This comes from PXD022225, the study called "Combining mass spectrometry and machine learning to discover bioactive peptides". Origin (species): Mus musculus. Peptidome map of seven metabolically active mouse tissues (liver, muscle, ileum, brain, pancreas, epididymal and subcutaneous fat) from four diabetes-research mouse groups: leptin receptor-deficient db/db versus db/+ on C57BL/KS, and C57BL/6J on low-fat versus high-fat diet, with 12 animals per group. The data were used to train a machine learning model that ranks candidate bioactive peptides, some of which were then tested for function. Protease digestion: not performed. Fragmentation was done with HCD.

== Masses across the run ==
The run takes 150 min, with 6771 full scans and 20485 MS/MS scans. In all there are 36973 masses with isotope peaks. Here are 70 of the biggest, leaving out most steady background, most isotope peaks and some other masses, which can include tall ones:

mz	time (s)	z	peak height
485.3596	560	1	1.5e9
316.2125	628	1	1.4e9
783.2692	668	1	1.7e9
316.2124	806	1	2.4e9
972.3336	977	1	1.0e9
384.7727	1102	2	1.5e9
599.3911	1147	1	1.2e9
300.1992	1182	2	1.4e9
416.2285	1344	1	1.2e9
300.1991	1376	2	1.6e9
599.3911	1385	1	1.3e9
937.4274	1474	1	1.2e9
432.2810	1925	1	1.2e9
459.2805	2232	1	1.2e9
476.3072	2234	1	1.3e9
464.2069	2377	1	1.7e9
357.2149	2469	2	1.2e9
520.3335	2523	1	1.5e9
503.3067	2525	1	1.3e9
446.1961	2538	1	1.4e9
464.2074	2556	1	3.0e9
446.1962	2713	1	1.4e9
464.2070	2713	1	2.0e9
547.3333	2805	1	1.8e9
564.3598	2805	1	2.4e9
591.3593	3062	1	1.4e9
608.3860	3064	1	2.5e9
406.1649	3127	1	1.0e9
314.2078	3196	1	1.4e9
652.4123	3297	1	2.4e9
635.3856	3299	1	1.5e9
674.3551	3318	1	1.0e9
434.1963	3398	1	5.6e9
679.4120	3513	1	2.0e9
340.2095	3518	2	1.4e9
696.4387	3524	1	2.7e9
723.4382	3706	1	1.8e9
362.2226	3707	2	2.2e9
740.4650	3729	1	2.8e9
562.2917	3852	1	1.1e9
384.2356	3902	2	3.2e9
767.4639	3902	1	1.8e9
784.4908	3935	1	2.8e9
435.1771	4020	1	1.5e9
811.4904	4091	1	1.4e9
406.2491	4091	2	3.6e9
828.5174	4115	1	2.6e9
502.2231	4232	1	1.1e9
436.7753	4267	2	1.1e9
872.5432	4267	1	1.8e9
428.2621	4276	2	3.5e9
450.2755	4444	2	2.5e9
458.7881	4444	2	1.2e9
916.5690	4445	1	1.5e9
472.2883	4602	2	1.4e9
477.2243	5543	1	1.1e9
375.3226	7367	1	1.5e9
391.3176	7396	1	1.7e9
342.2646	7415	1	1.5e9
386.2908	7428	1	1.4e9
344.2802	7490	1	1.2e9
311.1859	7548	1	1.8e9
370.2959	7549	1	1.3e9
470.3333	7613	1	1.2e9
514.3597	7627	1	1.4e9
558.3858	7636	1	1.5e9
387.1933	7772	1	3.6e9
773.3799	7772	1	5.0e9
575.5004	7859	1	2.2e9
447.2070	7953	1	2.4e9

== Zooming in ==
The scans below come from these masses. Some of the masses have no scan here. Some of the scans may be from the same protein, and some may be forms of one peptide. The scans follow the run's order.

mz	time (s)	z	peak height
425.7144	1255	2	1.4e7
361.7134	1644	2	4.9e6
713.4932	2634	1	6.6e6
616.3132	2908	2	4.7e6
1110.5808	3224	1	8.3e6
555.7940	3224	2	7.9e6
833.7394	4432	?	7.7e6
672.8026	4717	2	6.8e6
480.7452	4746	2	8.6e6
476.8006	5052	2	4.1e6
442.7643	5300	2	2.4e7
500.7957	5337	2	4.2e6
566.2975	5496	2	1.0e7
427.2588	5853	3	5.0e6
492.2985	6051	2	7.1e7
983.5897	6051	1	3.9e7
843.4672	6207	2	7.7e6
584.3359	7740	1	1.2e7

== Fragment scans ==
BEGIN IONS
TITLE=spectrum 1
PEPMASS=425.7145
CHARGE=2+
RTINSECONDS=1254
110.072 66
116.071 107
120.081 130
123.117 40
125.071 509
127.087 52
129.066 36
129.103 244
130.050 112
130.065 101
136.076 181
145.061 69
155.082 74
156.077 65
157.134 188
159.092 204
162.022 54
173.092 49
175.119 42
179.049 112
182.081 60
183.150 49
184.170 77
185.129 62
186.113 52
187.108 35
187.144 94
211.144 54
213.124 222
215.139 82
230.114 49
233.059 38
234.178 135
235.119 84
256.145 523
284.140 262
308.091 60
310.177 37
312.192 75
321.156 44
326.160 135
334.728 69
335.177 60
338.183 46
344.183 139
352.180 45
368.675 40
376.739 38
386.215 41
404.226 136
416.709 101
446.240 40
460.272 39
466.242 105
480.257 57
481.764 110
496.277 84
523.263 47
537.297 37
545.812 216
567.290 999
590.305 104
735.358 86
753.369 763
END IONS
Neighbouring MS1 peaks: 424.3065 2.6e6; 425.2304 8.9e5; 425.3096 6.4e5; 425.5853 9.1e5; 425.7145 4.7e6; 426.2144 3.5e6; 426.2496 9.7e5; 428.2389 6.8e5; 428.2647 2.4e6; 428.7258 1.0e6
Peak assignments: none made
Candidates: none found

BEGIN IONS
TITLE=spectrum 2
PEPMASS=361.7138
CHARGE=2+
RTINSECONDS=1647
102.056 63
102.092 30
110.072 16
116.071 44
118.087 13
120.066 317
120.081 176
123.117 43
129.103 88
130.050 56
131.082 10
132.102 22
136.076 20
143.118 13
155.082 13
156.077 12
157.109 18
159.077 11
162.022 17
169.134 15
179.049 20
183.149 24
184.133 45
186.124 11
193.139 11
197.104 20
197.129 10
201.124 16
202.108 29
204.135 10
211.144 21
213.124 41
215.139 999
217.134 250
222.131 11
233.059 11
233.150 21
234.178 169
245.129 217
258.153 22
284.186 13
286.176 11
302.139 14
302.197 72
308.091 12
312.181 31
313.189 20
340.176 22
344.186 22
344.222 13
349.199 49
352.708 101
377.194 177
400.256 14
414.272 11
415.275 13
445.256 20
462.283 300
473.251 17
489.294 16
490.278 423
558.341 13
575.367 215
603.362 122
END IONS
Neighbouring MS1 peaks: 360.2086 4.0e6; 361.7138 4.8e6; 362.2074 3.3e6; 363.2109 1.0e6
Peak assignments: none made
Candidates: no confident match

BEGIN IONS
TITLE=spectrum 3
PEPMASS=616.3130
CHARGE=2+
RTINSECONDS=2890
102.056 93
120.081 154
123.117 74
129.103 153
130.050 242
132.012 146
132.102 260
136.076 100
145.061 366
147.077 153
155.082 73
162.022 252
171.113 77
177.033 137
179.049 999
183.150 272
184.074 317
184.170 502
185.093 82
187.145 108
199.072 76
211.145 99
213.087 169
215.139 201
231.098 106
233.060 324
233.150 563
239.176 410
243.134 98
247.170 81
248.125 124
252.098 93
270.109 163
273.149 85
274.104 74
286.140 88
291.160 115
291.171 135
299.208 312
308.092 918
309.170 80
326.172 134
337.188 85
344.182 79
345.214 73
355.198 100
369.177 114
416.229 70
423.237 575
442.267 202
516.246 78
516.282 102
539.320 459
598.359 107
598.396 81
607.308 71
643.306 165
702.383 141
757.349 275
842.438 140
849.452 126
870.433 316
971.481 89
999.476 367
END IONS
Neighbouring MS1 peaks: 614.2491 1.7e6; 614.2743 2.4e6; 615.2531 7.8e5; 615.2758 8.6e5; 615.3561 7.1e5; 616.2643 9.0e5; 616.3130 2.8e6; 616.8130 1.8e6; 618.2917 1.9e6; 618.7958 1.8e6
Peak assignments:
m/z 102.06: a1+
m/z 132.10: y1+
m/z 215.14: y2-H2O+
m/z 233.15: y2+
m/z 344.18: y3-H2O+
m/z 607.31: p-H2O++
m/z 643.31: b5+
m/z 757.35: b7+
m/z 842.44: a8+
m/z 870.43: b8+
m/z 971.48: a9+
m/z 999.48: b9+
Candidates: {"EREIDGGLETL": "very strong"}
Further peaks fit a co-eluting peptide: DGPIFYPPPTK/2 at m/z 616.32, with b3+ 270.11, y3+ 345.21, y4+ 442.27, y5+ 539.32, y6+ 702.38, y7+ 849.45

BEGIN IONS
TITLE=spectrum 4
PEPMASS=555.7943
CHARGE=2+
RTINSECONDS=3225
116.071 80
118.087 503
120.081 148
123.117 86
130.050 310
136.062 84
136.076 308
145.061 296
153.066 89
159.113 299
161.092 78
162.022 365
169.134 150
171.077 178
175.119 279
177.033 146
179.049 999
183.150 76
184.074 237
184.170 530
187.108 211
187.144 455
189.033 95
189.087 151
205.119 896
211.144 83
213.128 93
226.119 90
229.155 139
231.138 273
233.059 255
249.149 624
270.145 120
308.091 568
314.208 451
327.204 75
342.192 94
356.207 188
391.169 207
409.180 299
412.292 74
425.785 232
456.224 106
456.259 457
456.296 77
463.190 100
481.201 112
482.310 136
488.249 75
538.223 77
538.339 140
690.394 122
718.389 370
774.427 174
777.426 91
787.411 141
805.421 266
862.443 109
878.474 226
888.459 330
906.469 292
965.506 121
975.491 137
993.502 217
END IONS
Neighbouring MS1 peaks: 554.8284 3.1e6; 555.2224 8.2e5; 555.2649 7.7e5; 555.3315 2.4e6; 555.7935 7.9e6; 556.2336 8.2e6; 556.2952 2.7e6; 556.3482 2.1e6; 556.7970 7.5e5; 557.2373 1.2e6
Peak assignments:
m/z 118.09: y1+
m/z 130.05: b1+
m/z 136.08: Imm-Y
m/z 187.11: y2-H2O+
m/z 205.12: y2+
m/z 456.26: b4+
m/z 488.25: b9-H2O++
m/z 690.39: a6+
m/z 718.39: b6+
m/z 777.43: a7+
m/z 787.41: b7-H2O+
m/z 805.42: b7+
m/z 878.47: a8+
m/z 888.46: b8-H2O+
m/z 906.47: b8+
m/z 965.51: a9+
m/z 975.49: b9-H2O+
m/z 993.50: b9+
Candidates: {"[+42.0106]-SGLRVYSTSV": "very strong"}

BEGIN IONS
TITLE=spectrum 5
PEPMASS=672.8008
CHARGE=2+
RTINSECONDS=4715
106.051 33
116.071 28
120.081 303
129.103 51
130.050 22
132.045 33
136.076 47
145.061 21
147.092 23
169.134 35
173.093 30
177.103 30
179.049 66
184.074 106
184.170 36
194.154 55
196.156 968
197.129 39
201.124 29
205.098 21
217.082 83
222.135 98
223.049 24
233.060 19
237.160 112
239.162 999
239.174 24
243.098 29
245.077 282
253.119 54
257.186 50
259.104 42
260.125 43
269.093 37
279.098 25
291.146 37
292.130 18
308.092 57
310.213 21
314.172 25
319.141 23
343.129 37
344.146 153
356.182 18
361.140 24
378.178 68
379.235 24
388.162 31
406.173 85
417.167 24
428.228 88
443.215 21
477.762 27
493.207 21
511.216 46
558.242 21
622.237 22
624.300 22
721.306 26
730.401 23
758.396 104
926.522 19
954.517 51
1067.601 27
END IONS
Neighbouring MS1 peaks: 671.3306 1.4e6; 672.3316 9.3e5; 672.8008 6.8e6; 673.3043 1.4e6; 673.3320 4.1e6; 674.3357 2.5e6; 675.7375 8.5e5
Peak assignments:
m/z 106.05: y1+
m/z 120.08: Imm-F
m/z 136.08: Imm-Y
m/z 217.08: a2+
m/z 245.08: b2+
m/z 253.12: y2+
m/z 259.10: int SGGG
m/z 292.13: y3-H2O+
m/z 314.17: int VVD
m/z 319.14: int GGGF
m/z 344.15: b3+
m/z 406.17: y5-H2O+
m/z 443.22: b4+
m/z 493.21: y6-H2O+
m/z 511.22: y6+
m/z 558.24: b5+
m/z 624.30: y7+
m/z 721.31: b6+
Candidates: {"DEVVDYISGGGFS": "very strong"}

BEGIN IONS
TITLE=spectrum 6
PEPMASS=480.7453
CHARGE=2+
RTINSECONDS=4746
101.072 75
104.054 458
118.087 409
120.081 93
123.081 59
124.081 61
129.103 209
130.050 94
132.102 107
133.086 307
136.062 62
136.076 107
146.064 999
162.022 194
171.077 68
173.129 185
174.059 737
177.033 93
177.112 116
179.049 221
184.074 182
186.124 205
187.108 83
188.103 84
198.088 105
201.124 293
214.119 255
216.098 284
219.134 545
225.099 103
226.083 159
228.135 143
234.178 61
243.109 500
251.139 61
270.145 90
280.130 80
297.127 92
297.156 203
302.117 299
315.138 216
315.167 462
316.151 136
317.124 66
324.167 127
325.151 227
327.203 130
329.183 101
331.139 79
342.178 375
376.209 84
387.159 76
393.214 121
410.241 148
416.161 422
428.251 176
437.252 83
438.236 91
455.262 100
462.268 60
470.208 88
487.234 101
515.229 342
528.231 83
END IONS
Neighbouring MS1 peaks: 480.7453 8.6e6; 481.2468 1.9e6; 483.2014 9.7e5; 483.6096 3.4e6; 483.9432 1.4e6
Peak assignments:
m/z 101.07: Imm-Q
m/z 104.05: Imm-M
m/z 118.09: y1+
m/z 146.06: a1+
m/z 174.06: b1+
m/z 186.12: int NV-CO
m/z 188.10: int NT-CO
m/z 198.09: int NT-H2O
m/z 201.12: y2-H2O+
m/z 214.12: int NV
m/z 216.10: int NT
m/z 219.13: y2+
m/z 228.14: int IN
m/z 243.11: int QN
m/z 302.12: b2+
m/z 315.17: y3-H2O+
m/z 316.15: y3-NH3+
m/z 327.20: int NVI
m/z 329.18: int INT
m/z 342.18: int QNV
m/z 416.16: b3+
m/z 428.25: y4-H2O+
m/z 455.26: int QNVI
m/z 487.23: a4+
m/z 515.23: b4+
Candidates: {"[+42.0106]-MQNVINTV": "very strong"}

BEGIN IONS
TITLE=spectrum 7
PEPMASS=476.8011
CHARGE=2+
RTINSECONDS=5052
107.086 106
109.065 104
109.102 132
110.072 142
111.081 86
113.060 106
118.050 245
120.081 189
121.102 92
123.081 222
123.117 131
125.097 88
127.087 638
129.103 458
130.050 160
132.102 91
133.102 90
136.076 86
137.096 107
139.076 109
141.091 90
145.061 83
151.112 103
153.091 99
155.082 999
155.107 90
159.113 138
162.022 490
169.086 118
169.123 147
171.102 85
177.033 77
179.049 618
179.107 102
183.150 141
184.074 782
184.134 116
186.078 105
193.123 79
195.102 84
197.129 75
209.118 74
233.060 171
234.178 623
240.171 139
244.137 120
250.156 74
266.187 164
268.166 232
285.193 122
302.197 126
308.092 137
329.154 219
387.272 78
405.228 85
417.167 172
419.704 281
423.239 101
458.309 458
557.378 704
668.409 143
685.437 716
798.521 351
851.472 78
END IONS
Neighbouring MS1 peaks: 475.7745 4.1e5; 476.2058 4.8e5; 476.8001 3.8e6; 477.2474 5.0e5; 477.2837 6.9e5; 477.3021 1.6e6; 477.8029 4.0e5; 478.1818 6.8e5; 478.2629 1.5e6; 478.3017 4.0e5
Peak assignments:
m/z 127.09: a2+
m/z 132.10: y1+
m/z 155.08: b2+
m/z 240.17: a3+
m/z 250.16: b3-H2O+
m/z 268.17: b3+
m/z 387.27: y3+
m/z 458.31: y4+
m/z 557.38: y5+
m/z 668.41: y6-NH3+
m/z 685.44: y6+
m/z 798.52: y7+
Candidates: {"GPLQVARVL": "very strong"}

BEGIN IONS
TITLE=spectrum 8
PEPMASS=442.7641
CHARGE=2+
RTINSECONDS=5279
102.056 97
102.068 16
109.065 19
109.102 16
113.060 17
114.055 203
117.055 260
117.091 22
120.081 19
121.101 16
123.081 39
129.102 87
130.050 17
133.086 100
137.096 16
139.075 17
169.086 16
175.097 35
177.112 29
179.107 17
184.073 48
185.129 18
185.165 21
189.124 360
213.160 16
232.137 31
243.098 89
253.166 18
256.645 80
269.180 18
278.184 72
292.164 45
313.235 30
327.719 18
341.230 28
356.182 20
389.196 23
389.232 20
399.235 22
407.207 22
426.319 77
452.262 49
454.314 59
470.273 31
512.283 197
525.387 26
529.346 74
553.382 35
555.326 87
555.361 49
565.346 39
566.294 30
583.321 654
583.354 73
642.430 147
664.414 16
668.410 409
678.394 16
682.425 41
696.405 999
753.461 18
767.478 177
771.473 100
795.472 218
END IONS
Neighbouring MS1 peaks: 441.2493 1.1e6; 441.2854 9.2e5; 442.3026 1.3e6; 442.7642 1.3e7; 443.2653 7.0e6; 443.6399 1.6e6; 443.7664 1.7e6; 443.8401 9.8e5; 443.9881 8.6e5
Peak assignments:
m/z 102.06: Imm-E
m/z 114.06: b1+
m/z 185.13: int AL
m/z 185.17: int LV-CO
m/z 189.12: y2+
m/z 213.16: int LV
m/z 243.10: b2+
m/z 256.65: b4++
m/z 292.16: b5++
m/z 341.23: int LRA
m/z 356.18: b3+
m/z 389.23: b7-H2O++
m/z 399.24: int ELR
m/z 454.31: int LRAL
m/z 470.27: int ELRA
m/z 512.28: b4+
m/z 529.35: y5+
m/z 555.33: a5+
m/z 566.29: b5-NH3+
m/z 583.32: b5+
m/z 642.43: y6+
m/z 668.41: a6+
m/z 678.39: b6-H2O+
m/z 696.41: b6+
m/z 753.46: y7-H2O+
m/z 767.48: a7+
m/z 771.47: y7+
m/z 795.47: b7+
Candidates: {"[+42.0106]-AELRALVA": "very strong"}

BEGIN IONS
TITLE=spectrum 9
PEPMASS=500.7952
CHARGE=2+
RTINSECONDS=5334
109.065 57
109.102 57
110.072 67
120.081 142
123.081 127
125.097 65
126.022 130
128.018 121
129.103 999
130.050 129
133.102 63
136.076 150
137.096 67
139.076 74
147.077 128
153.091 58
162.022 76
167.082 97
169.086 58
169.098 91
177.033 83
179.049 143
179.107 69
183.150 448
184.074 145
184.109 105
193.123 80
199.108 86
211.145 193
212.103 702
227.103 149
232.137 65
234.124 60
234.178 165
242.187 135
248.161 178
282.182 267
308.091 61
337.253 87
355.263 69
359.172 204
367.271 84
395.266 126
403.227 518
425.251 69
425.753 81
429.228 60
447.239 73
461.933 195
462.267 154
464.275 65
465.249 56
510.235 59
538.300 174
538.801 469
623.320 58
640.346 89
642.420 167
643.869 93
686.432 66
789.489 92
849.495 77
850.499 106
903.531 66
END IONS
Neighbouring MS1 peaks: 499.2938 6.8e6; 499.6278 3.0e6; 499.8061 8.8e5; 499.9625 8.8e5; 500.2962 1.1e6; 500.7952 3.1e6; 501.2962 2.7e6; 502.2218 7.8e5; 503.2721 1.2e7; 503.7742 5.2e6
Peak assignments:
m/z 120.08: Imm-F
m/z 184.11: a2+
m/z 212.10: b2+
m/z 248.16: y2+
m/z 282.18: int PAL
m/z 359.17: b3+
m/z 395.27: int PALL
m/z 510.24: b5-NH3+
m/z 623.32: b6-NH3+
m/z 640.35: b6+
m/z 642.42: y6+
m/z 789.49: y7+
m/z 903.53: y8+
Candidates: {"PNFPALLKT": "very strong"}

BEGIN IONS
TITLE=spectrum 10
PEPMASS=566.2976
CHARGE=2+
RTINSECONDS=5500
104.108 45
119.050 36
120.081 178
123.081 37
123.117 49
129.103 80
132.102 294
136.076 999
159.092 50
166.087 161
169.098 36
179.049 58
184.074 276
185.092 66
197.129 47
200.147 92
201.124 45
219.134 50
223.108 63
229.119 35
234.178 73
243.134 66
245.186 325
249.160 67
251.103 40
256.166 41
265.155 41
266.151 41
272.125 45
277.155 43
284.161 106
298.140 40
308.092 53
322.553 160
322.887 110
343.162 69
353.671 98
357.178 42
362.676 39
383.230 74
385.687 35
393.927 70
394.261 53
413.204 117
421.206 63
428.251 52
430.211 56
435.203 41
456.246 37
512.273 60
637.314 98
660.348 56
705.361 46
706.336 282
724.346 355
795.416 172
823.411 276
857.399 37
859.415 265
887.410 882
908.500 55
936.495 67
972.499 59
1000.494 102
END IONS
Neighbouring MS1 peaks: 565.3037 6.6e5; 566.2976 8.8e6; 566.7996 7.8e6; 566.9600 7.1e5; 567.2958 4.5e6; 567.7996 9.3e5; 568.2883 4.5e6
Peak assignments:
m/z 132.10: y1+
m/z 136.08: Imm-Y
m/z 243.13: int EL
m/z 245.19: y2+
m/z 249.16: int YL-CO
m/z 277.16: int YL
m/z 353.67: b7-H2O++
m/z 357.18: b4+
m/z 362.68: b7++
m/z 428.25: a5+
m/z 435.20: b8-H2O++
m/z 456.25: b5+
m/z 706.34: b7-H2O+
m/z 724.35: b7+
m/z 859.42: a8+
m/z 887.41: b8+
m/z 972.50: a9+
m/z 1000.49: b9+
Candidates: {"GELGVHMYLL": "moderate", "M[+15.9949]RYVASYLL": "very weak"}

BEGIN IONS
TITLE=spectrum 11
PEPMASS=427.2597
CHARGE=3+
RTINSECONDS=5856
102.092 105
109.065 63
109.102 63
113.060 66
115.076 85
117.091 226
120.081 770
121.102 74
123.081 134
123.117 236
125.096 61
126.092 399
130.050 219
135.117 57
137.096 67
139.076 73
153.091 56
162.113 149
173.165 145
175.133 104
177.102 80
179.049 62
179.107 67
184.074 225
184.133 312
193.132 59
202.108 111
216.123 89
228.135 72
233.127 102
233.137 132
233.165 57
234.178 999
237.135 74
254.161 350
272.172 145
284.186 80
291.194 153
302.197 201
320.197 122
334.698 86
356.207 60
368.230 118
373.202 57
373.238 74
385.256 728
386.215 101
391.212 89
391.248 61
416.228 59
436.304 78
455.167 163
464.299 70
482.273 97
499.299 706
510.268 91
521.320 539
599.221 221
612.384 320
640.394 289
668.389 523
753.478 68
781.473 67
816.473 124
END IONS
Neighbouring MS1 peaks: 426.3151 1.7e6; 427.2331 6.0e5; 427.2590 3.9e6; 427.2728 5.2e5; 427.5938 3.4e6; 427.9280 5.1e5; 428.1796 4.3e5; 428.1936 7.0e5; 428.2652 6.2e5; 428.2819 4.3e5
Peak assignments:
m/z 120.08: Imm-F
m/z 193.13: y3++
m/z 228.14: int LN
m/z 237.14: b2-NH3+
m/z 254.16: b2+
m/z 334.70: b6++
m/z 368.23: y3-NH3+
m/z 385.26: y3+
m/z 436.30: a4+
m/z 464.30: b4+
m/z 482.27: y4-NH3+
m/z 499.30: y4+
m/z 521.32: b5+
m/z 612.38: y5+
m/z 640.39: a6+
m/z 668.39: b6+
m/z 753.48: a7+
m/z 781.47: b7+
m/z 816.47: y7+
Candidates: {"RPPLGFLNPRL": "very strong"}

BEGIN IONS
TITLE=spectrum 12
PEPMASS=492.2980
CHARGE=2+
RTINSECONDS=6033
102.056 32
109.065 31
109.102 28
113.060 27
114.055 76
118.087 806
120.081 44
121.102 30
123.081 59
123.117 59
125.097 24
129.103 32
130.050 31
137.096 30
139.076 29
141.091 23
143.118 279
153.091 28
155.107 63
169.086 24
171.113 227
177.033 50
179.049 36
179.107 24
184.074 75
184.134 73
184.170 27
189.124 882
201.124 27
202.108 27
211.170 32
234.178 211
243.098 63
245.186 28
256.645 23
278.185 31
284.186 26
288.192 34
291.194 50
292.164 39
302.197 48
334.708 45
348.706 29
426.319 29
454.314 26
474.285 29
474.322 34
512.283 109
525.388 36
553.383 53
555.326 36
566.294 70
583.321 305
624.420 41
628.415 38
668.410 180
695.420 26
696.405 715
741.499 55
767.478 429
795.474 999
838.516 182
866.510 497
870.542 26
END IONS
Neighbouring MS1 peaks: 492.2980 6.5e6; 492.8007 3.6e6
Compared with scan 8, the neutral mass is about 99.07 Da heavier. The peaks in common include scan 8's b1+, b2+, b4+, b4++, b5+, b5++, b6+ and b7+. Moved by the same mass: scan 8's y2+ to 288.19 (y3+ here), y5+ to 628.42 (y6+ here), y6+ to 741.50 (y7+ here), y7+ to 870.54 (y8+ here).
Peak assignments:
m/z 102.06: Imm-E
m/z 114.06: b1+
m/z 118.09: y1+
m/z 171.11: y2-H2O+
m/z 189.12: y2+
m/z 243.10: b2+
m/z 256.65: b4++
m/z 288.19: y3+
m/z 292.16: b5++
m/z 348.71: b6++
m/z 454.31: int LRAL
m/z 512.28: b4+
m/z 555.33: a5+
m/z 566.29: b5-NH3+
m/z 583.32: b5+
m/z 628.42: y6+
m/z 668.41: a6+
m/z 696.41: b6+
m/z 741.50: y7+
m/z 767.48: a7+
m/z 795.47: b7+
m/z 838.52: a8+
m/z 866.51: b8+
m/z 870.54: y8+
Candidates: {"[+42.0106]-AELRALVAV": "very strong"}

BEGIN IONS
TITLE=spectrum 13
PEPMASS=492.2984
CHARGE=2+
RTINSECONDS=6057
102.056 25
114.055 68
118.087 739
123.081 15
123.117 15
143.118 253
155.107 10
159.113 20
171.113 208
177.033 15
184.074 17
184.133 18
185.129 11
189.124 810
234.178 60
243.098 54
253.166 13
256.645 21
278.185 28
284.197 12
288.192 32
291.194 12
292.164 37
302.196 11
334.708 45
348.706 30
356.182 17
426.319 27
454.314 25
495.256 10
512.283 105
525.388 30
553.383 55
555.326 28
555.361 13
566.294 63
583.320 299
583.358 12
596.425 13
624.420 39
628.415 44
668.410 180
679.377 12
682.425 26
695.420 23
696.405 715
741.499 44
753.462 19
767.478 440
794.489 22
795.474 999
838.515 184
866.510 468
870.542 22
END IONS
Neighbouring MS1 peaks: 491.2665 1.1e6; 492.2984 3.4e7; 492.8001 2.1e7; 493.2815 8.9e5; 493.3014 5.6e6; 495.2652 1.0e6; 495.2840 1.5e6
The same precursor as scan 12 and at about the same time. The peaks in common include scan 12's b7+, b8+, y1+, y2+, y3+, y6+, y7+ and y8+.
Peak assignments:
m/z 102.06: Imm-E
m/z 114.06: b1+
m/z 118.09: y1+
m/z 171.11: y2-H2O+
m/z 185.13: int AL
m/z 189.12: y2+
m/z 243.10: b2+
m/z 256.65: b4++
m/z 284.20: int ALV
m/z 288.19: y3+
m/z 292.16: b5++
m/z 348.71: b6++
m/z 356.18: b3+
m/z 454.31: int LRAL
m/z 495.26: b4-NH3+
m/z 512.28: b4+
m/z 555.33: a5+
m/z 566.29: b5-NH3+
m/z 583.32: b5+
m/z 628.42: y6+
m/z 668.41: a6+
m/z 679.38: b6-NH3+
m/z 696.41: b6+
m/z 741.50: y7+
m/z 767.48: a7+
m/z 795.47: b7+
m/z 838.52: a8+
m/z 866.51: b8+
m/z 870.54: y8+
Candidates: {"[+42.0106]-AELRALVAV": "very strong"}

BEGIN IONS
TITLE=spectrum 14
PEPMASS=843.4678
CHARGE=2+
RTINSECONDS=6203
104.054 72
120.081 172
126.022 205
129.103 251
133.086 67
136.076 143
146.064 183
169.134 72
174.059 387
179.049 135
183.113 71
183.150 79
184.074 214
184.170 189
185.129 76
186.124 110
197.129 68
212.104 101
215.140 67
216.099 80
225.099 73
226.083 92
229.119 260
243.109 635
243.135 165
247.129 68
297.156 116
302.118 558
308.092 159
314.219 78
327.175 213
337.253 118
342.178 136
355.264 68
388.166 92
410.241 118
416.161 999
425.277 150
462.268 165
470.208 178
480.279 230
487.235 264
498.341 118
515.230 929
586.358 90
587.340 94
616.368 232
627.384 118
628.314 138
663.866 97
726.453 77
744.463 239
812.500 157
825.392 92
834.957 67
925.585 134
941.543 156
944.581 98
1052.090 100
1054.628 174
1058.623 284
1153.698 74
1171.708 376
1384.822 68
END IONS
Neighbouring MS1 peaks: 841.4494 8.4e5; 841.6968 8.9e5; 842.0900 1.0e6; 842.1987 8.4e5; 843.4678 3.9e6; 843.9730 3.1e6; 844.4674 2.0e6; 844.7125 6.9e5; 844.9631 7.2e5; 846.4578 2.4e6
Compared with scan 6, this peptide measures about 725.45 Da heavier. The peaks in common include scan 6's b1+, b2+, b3+ and b4+. Moved by the same mass: scan 6's y2+ to 944.58 (y9+ here).
Peak assignments:
m/z 104.05: Imm-M
m/z 146.06: a1+
m/z 174.06: b1+
m/z 185.13: int AL
m/z 186.12: int KG
m/z 215.14: int LE-CO
m/z 216.10: int NT
m/z 229.12: y2-H2O+
m/z 243.11: int QN
m/z 243.14: int LE
m/z 247.13: y2+
m/z 302.12: b2+
m/z 314.22: int KGK
m/z 342.18: int QNV
m/z 388.17: a3+
m/z 416.16: b3+
m/z 487.24: a4+
m/z 515.23: b4+
m/z 586.36: y11++
m/z 616.37: y6+
m/z 627.38: y12-NH3++
m/z 628.31: b5+
m/z 663.87: b12++
m/z 726.45: y7-H2O+
m/z 744.46: y7+
m/z 825.39: b7-H2O+
m/z 834.96: p-NH3++
m/z 944.58: y9+
m/z 1058.62: y10+
m/z 1153.70: y11-H2O+
m/z 1171.71: y11+
m/z 1384.82: y13+
Candidates: {"[+42.0106]-MQNVINTVKGKALEV": "very strong"}

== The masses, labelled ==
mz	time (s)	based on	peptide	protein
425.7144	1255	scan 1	unknown	-
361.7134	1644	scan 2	unknown	-
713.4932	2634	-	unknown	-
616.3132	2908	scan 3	EREIDGGLETL	Etfb
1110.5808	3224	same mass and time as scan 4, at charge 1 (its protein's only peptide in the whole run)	[+42.0106]-SGLRVYSTSV	Sh3bgrl3 (rests on one peptide)
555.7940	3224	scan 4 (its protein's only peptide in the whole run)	[+42.0106]-SGLRVYSTSV	Sh3bgrl3 (rests on one peptide)
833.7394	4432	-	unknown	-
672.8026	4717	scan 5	DEVVDYISGGGFS	Tpp1
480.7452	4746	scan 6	[+42.0106]-MQNVINTV	Atg3
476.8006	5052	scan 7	GPLQVARVL	Etfb
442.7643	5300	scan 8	[+42.0106]-AELRALVA	Etfb
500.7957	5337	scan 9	PNFPALLKT	Tpp1
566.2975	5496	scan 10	GELGVHMYLL (uncertain)	Atg3, if the peptide is right
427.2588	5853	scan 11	RPPLGFLNPRL	Tpp1
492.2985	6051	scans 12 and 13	[+42.0106]-AELRALVAV	Etfb
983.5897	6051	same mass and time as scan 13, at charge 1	[+42.0106]-AELRALVAV	Etfb
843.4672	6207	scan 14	[+42.0106]-MQNVINTVKGKALEV	Atg3
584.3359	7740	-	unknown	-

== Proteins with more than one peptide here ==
- Scans 3, 7, 8, 12 and 13: 4 peptides of Electron transfer flavoprotein subunit beta (Etfb, Q9DCW4). These scans cover residues 2-10, 100-108 and 163-173 of its 255 residues.
- Scans 5, 9 and 11: 3 peptides of Tripeptidyl-peptidase 1 (Tpp1, O89023). These scans cover residues 400-412, 496-506 and 550-558 of its 562 residues.
- Scans 6 and 14: 2 peptides of Ubiquitin-like-conjugating enzyme ATG3 (Atg3, Q9CPX6). These scans cover residues 1-15 of its 314 residues. Scan 10 may belong here too.